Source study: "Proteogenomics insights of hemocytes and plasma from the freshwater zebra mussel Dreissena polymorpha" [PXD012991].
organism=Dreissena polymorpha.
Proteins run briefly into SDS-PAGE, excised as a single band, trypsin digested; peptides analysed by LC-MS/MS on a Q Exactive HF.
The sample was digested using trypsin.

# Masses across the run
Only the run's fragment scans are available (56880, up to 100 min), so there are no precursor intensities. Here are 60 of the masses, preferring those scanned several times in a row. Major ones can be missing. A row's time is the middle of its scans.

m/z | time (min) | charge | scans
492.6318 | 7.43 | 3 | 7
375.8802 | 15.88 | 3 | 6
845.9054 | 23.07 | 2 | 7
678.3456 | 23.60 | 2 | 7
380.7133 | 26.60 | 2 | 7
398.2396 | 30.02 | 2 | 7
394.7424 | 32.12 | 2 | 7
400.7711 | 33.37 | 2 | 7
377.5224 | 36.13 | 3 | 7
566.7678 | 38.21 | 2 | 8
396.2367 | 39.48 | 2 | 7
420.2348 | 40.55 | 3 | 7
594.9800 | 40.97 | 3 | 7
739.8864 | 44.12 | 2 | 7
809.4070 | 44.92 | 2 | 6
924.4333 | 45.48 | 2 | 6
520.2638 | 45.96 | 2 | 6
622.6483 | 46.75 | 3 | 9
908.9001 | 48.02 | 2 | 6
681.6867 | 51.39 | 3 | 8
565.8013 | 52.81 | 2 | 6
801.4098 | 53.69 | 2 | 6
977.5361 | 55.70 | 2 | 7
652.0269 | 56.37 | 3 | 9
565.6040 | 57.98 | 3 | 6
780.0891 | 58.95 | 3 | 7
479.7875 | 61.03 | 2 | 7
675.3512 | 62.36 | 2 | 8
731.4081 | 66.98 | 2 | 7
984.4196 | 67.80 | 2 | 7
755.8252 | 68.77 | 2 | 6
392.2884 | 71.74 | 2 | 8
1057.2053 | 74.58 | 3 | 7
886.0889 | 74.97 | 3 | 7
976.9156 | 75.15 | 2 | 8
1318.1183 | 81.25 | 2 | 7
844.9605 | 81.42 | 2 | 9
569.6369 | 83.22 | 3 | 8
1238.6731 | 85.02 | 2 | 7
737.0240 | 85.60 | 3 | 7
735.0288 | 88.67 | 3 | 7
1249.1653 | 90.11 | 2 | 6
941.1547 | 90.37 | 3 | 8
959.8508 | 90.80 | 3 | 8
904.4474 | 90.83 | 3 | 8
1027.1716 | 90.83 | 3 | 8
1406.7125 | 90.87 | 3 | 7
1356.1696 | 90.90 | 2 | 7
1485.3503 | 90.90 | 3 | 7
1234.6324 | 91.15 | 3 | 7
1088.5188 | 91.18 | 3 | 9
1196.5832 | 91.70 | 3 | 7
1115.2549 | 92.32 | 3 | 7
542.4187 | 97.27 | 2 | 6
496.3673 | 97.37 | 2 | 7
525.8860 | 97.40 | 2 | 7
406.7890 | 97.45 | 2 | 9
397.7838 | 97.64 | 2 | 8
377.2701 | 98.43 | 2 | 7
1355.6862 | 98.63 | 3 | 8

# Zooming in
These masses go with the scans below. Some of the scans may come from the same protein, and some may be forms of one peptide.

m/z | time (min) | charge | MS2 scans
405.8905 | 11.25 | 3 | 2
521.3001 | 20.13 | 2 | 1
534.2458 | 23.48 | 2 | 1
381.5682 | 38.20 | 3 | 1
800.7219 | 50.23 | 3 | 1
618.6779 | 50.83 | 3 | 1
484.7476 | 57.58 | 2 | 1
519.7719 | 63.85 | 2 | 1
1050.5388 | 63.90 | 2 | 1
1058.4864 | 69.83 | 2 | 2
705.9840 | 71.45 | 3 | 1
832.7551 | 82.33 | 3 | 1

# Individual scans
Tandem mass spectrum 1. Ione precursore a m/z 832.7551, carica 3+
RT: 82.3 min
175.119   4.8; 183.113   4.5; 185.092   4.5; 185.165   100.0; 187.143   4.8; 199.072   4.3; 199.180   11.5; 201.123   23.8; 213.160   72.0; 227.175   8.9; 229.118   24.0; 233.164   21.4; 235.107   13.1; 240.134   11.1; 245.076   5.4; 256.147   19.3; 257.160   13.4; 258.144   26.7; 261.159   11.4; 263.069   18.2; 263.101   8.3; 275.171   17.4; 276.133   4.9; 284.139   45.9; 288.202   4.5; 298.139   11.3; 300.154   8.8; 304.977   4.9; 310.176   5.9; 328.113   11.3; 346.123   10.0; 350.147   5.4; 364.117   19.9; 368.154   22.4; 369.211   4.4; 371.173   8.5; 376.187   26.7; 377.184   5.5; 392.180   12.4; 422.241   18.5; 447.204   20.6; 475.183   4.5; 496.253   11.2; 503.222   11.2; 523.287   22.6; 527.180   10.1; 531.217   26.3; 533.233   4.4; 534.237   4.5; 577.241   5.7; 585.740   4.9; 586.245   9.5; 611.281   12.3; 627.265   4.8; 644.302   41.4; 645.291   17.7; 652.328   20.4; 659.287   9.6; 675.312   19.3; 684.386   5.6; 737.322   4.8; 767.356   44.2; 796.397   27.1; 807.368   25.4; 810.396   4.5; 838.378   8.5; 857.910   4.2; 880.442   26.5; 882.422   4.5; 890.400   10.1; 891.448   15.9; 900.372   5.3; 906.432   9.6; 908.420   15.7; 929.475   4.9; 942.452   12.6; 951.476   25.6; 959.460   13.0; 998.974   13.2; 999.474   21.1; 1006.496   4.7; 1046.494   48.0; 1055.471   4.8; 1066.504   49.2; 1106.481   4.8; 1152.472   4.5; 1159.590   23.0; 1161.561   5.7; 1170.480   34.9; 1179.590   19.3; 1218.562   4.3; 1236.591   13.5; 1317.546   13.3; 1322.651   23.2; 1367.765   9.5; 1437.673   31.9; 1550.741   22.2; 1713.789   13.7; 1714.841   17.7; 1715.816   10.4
Best match: VLLSSPWYLDYISYGKDWYK - 0.99
From: Beta-hexosaminidase (DPMN_038219, A0A9D4MGN2)
Assignments: 310.176 is y2 +YK; 496.253 is y3 +W; 611.281 is y4 +D; 796.397 is y6 +GK; 959.460 is y7 +Y; 1046.494 is y8 +S; 1159.590 is y9 +I; 1322.651 is y10 +Y; 1437.673 is y11 +D; 1550.741 is y12 +L; 998.974 is y15++ +PWY; 213.160 is b2 +VL; 767.356 is y12-NH3++; 185.165 is a2; 371.173 is internal SPW; 392.180 is internal YLD; 447.204 is internal PWY; 534.237 is internal SPWY; 675.312 is internal PWYLD; 838.378 is internal PWYLDY; 999.474 is y15++ isotope

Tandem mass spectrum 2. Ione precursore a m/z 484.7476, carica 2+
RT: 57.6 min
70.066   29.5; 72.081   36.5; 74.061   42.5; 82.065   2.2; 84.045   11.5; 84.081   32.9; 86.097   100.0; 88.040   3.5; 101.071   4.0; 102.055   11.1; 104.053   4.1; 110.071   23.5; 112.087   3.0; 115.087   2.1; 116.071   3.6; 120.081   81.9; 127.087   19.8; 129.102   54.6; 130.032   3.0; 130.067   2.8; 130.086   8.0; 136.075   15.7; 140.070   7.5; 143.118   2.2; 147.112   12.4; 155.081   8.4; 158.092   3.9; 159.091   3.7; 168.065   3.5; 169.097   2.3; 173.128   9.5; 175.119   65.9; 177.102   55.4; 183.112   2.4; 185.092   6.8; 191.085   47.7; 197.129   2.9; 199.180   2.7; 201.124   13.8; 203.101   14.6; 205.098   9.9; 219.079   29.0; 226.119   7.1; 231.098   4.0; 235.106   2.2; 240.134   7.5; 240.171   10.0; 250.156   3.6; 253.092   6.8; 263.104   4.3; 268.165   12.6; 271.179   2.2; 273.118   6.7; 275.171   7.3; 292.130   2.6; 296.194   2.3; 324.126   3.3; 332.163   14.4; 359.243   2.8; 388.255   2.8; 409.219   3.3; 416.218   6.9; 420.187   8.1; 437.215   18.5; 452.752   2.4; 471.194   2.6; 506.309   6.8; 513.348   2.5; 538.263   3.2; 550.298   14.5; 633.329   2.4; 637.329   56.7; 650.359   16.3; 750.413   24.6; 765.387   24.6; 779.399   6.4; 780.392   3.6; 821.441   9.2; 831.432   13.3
Best match: M(+15.99)ALSIFDR - 0.99
From: lysoplasmalogenase (DPMN_094570, A0A9D4R226)
Assignments: 175.119 is y1 +R; 437.215 is y3 +FD; 550.298 is y4 +I; 637.329 is y5 +S; 750.413 is y6 +L; 219.079 is b2 +M(+15.99)A; 332.163 is b3 +L; 158.092 is y1-NH3; 273.118 is y2-NH3; 420.187 is y3-NH3; 155.081 is b2-CH4SO; 268.165 is b3-CH4SO; 191.085 is a2; 173.128 is internal LS-CO; 183.112 is internal LS-H2O; 201.124 is internal LS; 235.106 is internal FD-CO; 263.104 is internal FD; 86.097 is imm. L/I; 88.040 is imm. D; 104.053 is imm. M; 112.087 is imm. R-NH3; 120.081 is imm. F

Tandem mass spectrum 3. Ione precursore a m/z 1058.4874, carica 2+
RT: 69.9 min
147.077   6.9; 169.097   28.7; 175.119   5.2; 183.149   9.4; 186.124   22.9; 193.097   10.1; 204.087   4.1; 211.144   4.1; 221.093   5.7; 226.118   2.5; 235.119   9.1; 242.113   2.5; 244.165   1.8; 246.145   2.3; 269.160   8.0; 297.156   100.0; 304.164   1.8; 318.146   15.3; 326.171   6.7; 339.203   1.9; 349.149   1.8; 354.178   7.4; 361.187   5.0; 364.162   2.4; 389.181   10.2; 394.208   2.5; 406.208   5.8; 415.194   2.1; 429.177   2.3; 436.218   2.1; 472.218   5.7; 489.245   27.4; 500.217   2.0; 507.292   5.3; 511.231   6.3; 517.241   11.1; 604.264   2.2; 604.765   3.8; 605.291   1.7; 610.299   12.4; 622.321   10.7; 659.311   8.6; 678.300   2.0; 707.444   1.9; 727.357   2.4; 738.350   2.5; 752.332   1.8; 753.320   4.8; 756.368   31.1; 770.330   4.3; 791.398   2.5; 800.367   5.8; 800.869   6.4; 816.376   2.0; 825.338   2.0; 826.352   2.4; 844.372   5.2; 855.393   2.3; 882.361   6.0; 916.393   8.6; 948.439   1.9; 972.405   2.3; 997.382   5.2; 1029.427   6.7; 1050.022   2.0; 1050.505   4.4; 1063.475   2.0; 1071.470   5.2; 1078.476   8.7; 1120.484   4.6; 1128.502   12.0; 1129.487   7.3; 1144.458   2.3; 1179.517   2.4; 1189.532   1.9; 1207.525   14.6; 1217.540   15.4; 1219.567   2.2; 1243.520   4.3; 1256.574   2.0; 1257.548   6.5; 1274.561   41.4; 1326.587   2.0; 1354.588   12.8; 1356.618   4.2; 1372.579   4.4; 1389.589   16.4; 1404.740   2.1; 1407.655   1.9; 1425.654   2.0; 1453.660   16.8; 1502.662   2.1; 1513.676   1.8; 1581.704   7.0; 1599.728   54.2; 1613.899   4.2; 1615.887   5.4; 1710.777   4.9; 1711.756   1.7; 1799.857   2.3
Best match: GYPAQPIDGPGFC(+57.02)PHEFVQ - 0.99
From: Beta-hexosaminidase (DPMN_038219, A0A9D4MGN2)
Assignments: 147.077 is y1 +Q; 246.145 is y2 +V; 659.311 is y5 +HEF; 756.368 is y6 +P; 916.393 is y7 +C(+57.02); 1063.475 is y8 +F; 1120.484 is y9 +G; 1217.540 is y10 +P; 1274.561 is y11 +G; 1389.589 is y12 +D; 1502.662 is y13 +I; 1599.728 is y14 +P; 800.367 is y14++; 948.439 is y17++ +PAQ; 221.093 is b2 +GY; 318.146 is b3 +P; 389.181 is b4 +A; 517.241 is b5 +Q; 738.350 is y6-H2O; 1257.548 is y11-NH3; 1581.704 is y14-H2O; 1710.777 is y15-NH3; 855.393 is y15-H2O++; 500.217 is b5-NH3; 193.097 is a2; 361.187 is a4; 489.245 is a5; 297.156 is internal PAQ; 326.171 is internal PID; 339.203 is internal QPI; 364.162 is internal PHE; 394.208 is internal PAQP; 507.292 is internal PAQPI; 511.231 is internal PHEF; 610.299 is internal PHEFV; 622.321 is internal PAQPID; 800.869 is y14++ isotope

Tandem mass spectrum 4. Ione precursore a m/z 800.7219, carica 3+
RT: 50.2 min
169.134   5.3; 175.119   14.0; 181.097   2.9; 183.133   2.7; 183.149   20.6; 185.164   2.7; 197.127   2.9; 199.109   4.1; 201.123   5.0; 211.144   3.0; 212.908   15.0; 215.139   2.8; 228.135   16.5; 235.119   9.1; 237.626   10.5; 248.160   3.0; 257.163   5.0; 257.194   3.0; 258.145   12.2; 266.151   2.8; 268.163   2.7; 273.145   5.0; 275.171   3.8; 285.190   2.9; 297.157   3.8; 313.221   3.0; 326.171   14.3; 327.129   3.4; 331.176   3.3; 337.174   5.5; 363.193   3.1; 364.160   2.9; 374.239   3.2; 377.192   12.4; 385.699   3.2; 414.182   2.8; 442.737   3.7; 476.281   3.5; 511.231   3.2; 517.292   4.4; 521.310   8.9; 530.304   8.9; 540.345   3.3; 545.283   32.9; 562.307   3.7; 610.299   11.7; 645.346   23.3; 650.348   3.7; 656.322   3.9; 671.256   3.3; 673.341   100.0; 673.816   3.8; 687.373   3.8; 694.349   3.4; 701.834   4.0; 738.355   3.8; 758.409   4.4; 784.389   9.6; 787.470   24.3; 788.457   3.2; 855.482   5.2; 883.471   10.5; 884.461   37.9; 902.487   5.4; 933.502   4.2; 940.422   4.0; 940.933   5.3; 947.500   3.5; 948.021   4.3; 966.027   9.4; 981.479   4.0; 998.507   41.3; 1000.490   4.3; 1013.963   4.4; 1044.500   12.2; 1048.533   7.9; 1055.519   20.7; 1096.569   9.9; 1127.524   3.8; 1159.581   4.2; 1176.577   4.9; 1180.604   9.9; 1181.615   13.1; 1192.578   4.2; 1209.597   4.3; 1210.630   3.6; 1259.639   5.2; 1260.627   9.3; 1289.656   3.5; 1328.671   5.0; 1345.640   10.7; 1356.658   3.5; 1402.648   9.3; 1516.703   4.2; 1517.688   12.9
Best match: RGYPAQPIDGPGFC(+57.02)PHEFVQK - 0.99
From: Beta-hexosaminidase (DPMN_038219, A0A9D4MGN2)
Assignments: 275.171 is y2 +QK; 374.239 is y3 +V; 521.310 is y4 +F; 650.348 is y5 +E; 884.461 is y7 +PH; 442.737 is y7++; 1044.500 is y8 +C(+57.02); 1345.640 is y11 +PGF; 1402.648 is y12 +G; 701.834 is y12++; 1517.688 is y13 +D; 377.192 is b3 +RGY; 237.626 is b4++ +P; 545.283 is b5 +A; 273.145 is b5++; 673.341 is b6 +Q; 337.174 is b6++; 385.699 is b7++ +P; 883.471 is b8 +I; 998.507 is b9 +D; 1055.519 is b10 +G; 1209.597 is b12 +PG; 1356.658 is b13 +F; 1516.703 is b14 +C(+57.02); 940.422 is b17++ +PHE; 1013.963 is b18++ +F; 1127.524 is b20++ +VQ; 258.145 is y2-NH3; 656.322 is b6-NH3; 981.479 is b9-NH3; 1192.578 is b12-NH3; 645.346 is a6; 855.482 is a8; 1328.671 is a13; 183.149 is internal PI-CO; 211.144 is internal PI; 228.135 is internal VQ; 235.119 is internal PH; 297.157 is internal PAQ; 326.171 is internal PID; 327.129 is internal DGPG; 364.160 is internal PHE; 511.231 is internal PHEF; 610.299 is internal PHEFV; 738.355 is internal PHEFVQ

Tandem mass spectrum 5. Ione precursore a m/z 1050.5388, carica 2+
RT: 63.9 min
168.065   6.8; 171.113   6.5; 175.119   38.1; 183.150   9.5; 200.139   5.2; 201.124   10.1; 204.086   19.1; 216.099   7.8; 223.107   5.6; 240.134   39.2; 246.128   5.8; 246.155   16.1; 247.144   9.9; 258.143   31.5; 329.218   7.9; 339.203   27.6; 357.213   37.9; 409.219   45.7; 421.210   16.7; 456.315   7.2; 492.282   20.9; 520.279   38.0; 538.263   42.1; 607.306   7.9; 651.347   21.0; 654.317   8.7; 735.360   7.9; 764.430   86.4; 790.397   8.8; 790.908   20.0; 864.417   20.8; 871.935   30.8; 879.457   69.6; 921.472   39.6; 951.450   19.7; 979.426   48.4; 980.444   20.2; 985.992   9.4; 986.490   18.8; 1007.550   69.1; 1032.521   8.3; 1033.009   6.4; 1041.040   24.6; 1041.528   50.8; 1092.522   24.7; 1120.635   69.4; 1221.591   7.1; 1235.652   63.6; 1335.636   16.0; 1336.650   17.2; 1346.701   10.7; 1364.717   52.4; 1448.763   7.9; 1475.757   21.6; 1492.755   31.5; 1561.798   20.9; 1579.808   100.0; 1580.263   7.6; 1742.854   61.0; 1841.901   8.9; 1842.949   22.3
Best match: KEVYSQEDIKDLIEYAR as its M+1 isotope - 0.99
From: Beta-hexosaminidase (DPMN_038219, A0A9D4MGN2)
Assignments: 175.119 is y1 +R; 246.155 is y2 +A; 409.219 is y3 +Y; 538.263 is y4 +E; 651.347 is y5 +I; 764.430 is y6 +L; 879.457 is y7 +D; 1007.550 is y8 +K; 1120.635 is y9 +I; 1235.652 is y10 +D; 1364.717 is y11 +E; 1492.755 is y12 +Q; 1579.808 is y13 +S; 790.397 is y13++; 1742.854 is y14 +Y; 871.935 is y14++; 1841.901 is y15 +V; 921.472 is y15++; 985.992 is y16++ +E; 258.143 is b2 +KE; 357.213 is b3 +V; 520.279 is b4 +Y; 607.306 is b5 +S; 735.360 is b6 +Q; 864.417 is b7 +E; 979.426 is b8 +D; 1092.522 is b9 +I; 1335.636 is b11 +KD; 1561.798 is b13 +LI; 1346.701 is y11-H2O; 1475.757 is y12-NH3; 240.134 is b2-H2O; 339.203 is b3-H2O; 329.218 is a3; 492.282 is a4; 1041.040 is precursor-H2O++; 1041.528 is precursor-NH3++; 216.099 is internal SQ; 986.490 is y16++ isotope; 1336.650 is b11 isotope

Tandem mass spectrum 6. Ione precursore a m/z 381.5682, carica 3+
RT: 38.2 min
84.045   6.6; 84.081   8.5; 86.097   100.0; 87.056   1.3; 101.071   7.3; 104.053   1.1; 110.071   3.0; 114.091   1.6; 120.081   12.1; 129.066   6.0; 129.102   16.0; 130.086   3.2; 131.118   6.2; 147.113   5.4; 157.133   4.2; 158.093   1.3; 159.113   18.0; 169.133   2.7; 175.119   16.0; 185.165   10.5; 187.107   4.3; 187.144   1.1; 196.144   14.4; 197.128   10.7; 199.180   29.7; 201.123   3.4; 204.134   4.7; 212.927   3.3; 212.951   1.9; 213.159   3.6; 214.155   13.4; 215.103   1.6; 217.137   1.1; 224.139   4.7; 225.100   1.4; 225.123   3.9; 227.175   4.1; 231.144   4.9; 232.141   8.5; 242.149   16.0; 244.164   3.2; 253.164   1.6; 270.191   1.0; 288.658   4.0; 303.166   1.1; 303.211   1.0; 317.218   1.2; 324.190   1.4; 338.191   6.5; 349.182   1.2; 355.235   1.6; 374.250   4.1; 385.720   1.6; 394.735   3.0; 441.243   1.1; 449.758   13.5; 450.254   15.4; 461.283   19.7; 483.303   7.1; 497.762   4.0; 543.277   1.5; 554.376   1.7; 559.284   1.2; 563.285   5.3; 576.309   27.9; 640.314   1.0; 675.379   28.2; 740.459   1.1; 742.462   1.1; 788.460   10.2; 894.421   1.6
Best match: LLQIVDSAKR - 0.99
From: Beta-hexosaminidase (DPMN_038219, A0A9D4MGN2)
Assignments: 175.119 is y1 +R; 303.211 is y2 +K; 374.250 is y3 +A; 461.283 is y4 +S; 231.144 is y4++; 576.309 is y5 +D; 288.658 is y5++; 675.379 is y6 +V; 338.191 is y6++; 788.460 is y7 +I; 394.735 is y7++; 227.175 is b2 +LL; 355.235 is b3 +Q; 158.093 is y1-NH3; 559.284 is y5-NH3; 449.758 is y8-H2O++; 450.254 is y8-NH3++; 199.180 is a2; 185.165 is internal IV-CO; 187.107 is internal VD-CO; 213.159 is internal IV; 214.155 is internal LQ-CO; 215.103 is internal VD; 242.149 is internal LQ; 84.045 is imm. Q-NH3; 84.081 is imm. K-NH3; 86.097 is imm. L/I; 101.071 is imm. Q

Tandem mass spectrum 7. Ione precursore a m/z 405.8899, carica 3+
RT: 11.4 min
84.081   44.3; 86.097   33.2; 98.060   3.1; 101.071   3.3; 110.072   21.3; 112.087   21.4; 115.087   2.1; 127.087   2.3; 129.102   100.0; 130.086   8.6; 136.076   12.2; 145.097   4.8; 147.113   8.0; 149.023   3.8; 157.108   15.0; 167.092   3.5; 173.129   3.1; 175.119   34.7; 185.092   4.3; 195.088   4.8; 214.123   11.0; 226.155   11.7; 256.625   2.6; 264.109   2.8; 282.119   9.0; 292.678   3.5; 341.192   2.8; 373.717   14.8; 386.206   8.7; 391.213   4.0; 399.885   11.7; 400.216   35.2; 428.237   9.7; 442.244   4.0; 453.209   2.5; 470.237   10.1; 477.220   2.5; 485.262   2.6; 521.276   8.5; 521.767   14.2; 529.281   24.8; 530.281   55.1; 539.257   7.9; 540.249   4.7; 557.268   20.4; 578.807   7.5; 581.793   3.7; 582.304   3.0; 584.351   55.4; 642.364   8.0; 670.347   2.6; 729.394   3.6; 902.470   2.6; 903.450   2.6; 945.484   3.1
Best match: RPSESLTNRR - 0.99
From: Uncharacterized protein (DPMN_119745, A0A9D4JPN1)
Assignments: 175.119 is y1 +R; 373.717 is y6++; 530.281 is y9++ +PSE; 341.192 is b3 +RPS; 470.237 is b4 +E; 557.268 is b5 +S; 670.347 is b6 +L; 386.206 is b7++ +T; 521.276 is b9++ +NR; 157.108 is y1-H2O; 428.237 is y3-NH3; 529.281 is y4-NH3; 642.364 is y5-NH3; 729.394 is y6-NH3; 521.767 is y9-NH3++; 453.209 is b4-NH3; 539.257 is b5-H2O; 442.244 is a4; 399.885 is precursor-H2O+++; 400.216 is precursor-NH3+++; 185.092 is internal PS; 86.097 is imm. L/I; 112.087 is imm. R-NH3

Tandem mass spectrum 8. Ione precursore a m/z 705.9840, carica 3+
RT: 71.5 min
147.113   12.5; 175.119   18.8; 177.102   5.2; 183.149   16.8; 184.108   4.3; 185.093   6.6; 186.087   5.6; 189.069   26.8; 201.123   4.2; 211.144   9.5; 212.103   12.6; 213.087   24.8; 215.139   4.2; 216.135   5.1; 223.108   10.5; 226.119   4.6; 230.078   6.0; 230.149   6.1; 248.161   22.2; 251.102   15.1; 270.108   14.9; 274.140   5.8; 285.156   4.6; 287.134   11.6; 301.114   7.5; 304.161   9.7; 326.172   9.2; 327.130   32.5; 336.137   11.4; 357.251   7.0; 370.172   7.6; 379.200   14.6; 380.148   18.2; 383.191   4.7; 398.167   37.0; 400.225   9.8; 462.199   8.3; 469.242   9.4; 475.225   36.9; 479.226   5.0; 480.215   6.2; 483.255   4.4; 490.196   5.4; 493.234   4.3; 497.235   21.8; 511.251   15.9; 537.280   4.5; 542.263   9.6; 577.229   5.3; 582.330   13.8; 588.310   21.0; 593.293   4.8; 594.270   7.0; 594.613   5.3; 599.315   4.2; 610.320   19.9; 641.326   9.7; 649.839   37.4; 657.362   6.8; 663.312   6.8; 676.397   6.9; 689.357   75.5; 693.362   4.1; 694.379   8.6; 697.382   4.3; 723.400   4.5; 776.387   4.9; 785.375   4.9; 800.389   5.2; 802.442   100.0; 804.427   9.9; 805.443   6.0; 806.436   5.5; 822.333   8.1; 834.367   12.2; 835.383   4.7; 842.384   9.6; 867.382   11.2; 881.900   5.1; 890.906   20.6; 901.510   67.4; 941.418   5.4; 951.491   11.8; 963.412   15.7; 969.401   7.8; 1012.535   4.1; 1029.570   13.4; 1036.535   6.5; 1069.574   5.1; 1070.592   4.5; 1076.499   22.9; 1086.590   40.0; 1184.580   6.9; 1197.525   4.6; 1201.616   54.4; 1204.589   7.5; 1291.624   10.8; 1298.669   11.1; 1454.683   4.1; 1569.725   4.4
Best match: MGFPNDYSKLEEYYMTK - 0.99
From: Beta-hexosaminidase (DPMN_038219, A0A9D4MGN2)
Assignments: 147.113 is y1 +K; 248.161 is y2 +T; 379.200 is y3 +M; 542.263 is y4 +Y; 834.367 is y6 +EY; 963.412 is y7 +E; 1076.499 is y8 +L; 1204.589 is y9 +K; 1291.624 is y10 +S; 1454.683 is y11 +Y; 1569.725 is y12 +D; 842.384 is y13++ +N; 890.906 is y14++ +P; 594.270 is y14+++; 189.069 is b2 +MG; 336.137 is b3 +F; 230.149 is y2-H2O; 881.900 is y14-H2O++

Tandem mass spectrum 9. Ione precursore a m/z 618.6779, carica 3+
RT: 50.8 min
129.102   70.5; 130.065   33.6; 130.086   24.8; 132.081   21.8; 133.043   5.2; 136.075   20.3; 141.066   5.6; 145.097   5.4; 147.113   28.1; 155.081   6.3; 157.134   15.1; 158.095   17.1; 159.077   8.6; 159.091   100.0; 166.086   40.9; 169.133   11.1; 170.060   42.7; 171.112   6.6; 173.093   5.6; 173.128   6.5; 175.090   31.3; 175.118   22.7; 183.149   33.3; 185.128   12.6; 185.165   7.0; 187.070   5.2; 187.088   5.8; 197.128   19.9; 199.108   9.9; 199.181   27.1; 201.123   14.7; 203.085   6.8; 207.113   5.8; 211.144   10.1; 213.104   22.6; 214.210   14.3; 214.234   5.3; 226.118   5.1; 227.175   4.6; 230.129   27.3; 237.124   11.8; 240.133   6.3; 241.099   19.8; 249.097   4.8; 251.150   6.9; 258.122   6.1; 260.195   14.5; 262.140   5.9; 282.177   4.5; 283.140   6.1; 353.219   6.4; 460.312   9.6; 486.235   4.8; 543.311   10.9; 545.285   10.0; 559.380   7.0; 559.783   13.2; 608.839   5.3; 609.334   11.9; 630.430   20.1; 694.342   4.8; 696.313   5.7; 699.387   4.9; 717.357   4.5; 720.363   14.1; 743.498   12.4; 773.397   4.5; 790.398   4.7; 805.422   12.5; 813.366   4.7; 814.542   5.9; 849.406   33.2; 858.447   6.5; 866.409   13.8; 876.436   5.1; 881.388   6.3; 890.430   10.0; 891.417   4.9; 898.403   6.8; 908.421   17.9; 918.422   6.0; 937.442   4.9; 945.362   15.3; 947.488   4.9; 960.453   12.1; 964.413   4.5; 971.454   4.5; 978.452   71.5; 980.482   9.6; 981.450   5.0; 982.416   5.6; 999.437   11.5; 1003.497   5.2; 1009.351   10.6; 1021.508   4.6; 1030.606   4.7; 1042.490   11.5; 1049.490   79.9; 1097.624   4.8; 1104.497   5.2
Best match: AMQEHVKDTALAVSLIK - 0.90
From: Glycerol-3-phosphate dehydrogenase [NAD(+)] (DPMN_078870, A0A9D3YR99)
Assignments: 147.113 is y1 +K; 260.195 is y2 +I; 460.312 is y4 +SL; 559.380 is y5 +V; 743.498 is y7 +LA; 814.542 is y8 +A; 1030.606 is y10 +DT; 203.085 is b2 +AM; 696.313 is b6; 129.102 is y1-H2O; 130.086 is y1-NH3; 175.090 is a2

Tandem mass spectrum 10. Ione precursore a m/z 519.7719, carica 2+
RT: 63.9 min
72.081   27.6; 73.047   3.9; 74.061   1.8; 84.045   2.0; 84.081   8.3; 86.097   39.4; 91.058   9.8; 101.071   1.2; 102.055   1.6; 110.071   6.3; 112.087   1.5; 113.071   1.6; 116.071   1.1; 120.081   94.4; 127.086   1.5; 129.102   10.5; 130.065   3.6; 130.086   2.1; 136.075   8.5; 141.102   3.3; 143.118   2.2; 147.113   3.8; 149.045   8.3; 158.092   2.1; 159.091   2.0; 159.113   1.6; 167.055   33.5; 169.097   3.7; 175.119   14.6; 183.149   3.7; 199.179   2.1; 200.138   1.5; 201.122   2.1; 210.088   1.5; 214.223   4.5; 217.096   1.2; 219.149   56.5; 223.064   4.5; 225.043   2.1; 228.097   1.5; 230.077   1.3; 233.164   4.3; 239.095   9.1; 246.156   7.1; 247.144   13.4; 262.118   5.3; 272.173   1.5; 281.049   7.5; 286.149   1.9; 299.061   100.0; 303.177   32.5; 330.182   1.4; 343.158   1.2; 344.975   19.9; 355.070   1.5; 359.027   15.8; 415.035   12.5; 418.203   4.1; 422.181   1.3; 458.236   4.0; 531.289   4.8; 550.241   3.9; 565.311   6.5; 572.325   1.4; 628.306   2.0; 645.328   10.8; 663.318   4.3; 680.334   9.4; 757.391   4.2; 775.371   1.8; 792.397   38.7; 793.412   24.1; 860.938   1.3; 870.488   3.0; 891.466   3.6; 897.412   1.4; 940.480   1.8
Best match: FVFNLDQR - 0.99
From: Beta-hexosaminidase (DPMN_038219, A0A9D4MGN2)
Assignments: 175.119 is y1 +R; 303.177 is y2 +Q; 418.203 is y3 +D; 531.289 is y4 +L; 645.328 is y5 +N; 792.397 is y6 +F; 891.466 is y7 +V; 247.144 is b2 +FV; 158.092 is y1-NH3; 286.149 is y2-NH3; 628.306 is y5-NH3; 775.371 is y6-NH3; 219.149 is a2; 262.118 is internal FN; 343.158 is internal NLD; 72.081 is imm. V; 84.045 is imm. Q-NH3; 86.097 is imm. L/I; 101.071 is imm. Q; 112.087 is imm. R-NH3; 120.081 is imm. F

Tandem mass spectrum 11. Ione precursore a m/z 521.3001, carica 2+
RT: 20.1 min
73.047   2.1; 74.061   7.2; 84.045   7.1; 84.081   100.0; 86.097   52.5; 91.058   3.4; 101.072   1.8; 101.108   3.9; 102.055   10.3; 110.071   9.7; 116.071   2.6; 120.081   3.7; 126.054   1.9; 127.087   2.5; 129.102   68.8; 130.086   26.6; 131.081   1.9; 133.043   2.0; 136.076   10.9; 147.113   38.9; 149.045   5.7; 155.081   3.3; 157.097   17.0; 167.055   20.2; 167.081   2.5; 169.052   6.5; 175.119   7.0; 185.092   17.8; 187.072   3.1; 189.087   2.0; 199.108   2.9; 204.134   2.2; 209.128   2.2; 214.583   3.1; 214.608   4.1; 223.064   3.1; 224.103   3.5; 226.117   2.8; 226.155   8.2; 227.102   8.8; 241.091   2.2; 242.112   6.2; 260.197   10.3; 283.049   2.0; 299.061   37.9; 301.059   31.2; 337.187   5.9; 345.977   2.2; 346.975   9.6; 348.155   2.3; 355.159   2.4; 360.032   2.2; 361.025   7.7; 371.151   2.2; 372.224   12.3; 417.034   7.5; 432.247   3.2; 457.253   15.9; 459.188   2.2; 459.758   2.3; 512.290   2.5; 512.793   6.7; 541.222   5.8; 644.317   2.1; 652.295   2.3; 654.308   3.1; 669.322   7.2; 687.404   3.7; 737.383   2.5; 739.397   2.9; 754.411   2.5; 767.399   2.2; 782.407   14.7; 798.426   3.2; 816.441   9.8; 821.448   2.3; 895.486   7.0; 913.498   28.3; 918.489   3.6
Best match: KPEQGELLK - 0.99
From: Glycerol-3-phosphate dehydrogenase [NAD(+)] (DPMN_078870, A0A9D3YR99)
Assignments: 147.113 is y1 +K; 260.197 is y2 +L; 687.404 is y6; 816.441 is y7 +E; 913.498 is y8 +P; 457.253 is y8++; 226.155 is b2 +KP; 669.322 is b6; 782.407 is b7 +L; 895.486 is b8 +L; 129.102 is y1-H2O; 130.086 is y1-NH3; 209.128 is b2-NH3; 337.187 is b3-H2O; 652.295 is b6-NH3; 101.108 is a1; 754.411 is a7; 512.290 is precursor-H2O++; 355.159 is internal PEQ; 541.222 is internal PEQGE; 654.308 is internal PEQGEL; 84.045 is imm. E-H2O; 84.081 is imm. K-NH3; 86.097 is imm. L/I; 101.072 is imm. Q; 102.055 is imm. E

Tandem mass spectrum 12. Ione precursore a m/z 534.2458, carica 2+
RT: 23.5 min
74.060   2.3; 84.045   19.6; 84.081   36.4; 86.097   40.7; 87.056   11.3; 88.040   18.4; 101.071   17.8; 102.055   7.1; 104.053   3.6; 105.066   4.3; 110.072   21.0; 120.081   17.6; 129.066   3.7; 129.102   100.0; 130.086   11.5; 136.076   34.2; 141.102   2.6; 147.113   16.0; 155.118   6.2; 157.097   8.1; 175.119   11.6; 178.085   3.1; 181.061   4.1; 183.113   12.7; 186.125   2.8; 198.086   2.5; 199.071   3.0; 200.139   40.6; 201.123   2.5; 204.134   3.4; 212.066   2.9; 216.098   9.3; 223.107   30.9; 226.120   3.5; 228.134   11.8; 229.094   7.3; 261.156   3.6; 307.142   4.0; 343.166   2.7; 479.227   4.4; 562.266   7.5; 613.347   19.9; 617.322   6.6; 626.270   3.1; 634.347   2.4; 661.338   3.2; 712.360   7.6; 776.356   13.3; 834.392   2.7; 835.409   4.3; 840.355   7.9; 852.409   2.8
Best match: NLDVM(+15.99)AM(+15.99)NK - 0.99
From: Beta-hexosaminidase (DPMN_038219, A0A9D4MGN2)
Assignments: 147.113 is y1 +K; 261.156 is y2 +N; 479.227 is y4 +AM(+15.99); 626.270 is y5 +M(+15.99); 840.355 is y7 +DV; 228.134 is b2 +NL; 343.166 is b3 +D; 129.102 is y1-H2O; 130.086 is y1-NH3; 562.266 is y5-CH4SO; 776.356 is y7-CH4SO; 87.056 is a1; 200.139 is a2; 84.081 is imm. K-NH3; 86.097 is imm. L/I; 88.040 is imm. D; 104.053 is imm. M

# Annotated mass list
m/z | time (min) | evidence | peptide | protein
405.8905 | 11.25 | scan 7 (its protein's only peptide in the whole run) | RPSESLTNRR | Uncharacterized protein (A0A9D4JPN1) (rests on one peptide)
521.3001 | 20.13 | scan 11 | KPEQGELLK | Glycerol-3-phosphate dehydrogenase [NAD(+)] (A0A9D3YR99)
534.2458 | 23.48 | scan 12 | NLDVM(+15.99)AM(+15.99)NK | Beta-hexosaminidase (A0A9D4MGN2)
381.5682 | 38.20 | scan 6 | LLQIVDSAKR | Beta-hexosaminidase (A0A9D4MGN2)
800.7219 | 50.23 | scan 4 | RGYPAQPIDGPGFC(+57.02)PHEFVQK | Beta-hexosaminidase (A0A9D4MGN2)
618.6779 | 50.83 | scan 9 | AMQEHVKDTALAVSLIK | Glycerol-3-phosphate dehydrogenase [NAD(+)] (A0A9D3YR99)
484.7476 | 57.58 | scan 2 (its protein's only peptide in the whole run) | M(+15.99)ALSIFDR | lysoplasmalogenase (A0A9D4R226) (rests on one peptide)
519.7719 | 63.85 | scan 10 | FVFNLDQR | Beta-hexosaminidase (A0A9D4MGN2)
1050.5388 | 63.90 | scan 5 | KEVYSQEDIKDLIEYAR as its M+1 isotope | Beta-hexosaminidase (A0A9D4MGN2)
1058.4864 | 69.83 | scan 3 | GYPAQPIDGPGFC(+57.02)PHEFVQ | Beta-hexosaminidase (A0A9D4MGN2)
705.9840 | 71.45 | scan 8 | MGFPNDYSKLEEYYMTK | Beta-hexosaminidase (A0A9D4MGN2)
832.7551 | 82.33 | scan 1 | VLLSSPWYLDYISYGKDWYK | Beta-hexosaminidase (A0A9D4MGN2)

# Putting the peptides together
- Scans 1, 3, 4, 5, 6, 8, 10 and 12: 8 peptides of Beta-hexosaminidase (DPMN_038219, A0A9D4MGN2). These scans cover residues 63-70, 223-231, 264-280, 375-401, 443-462 and 539-559 of its 559 residues.
- Scans 9 and 11: 2 peptides of Glycerol-3-phosphate dehydrogenase [NAD(+)] (DPMN_078870, A0A9D3YR99). These scans cover residues 105-121 and 172-180 of its 350 residues.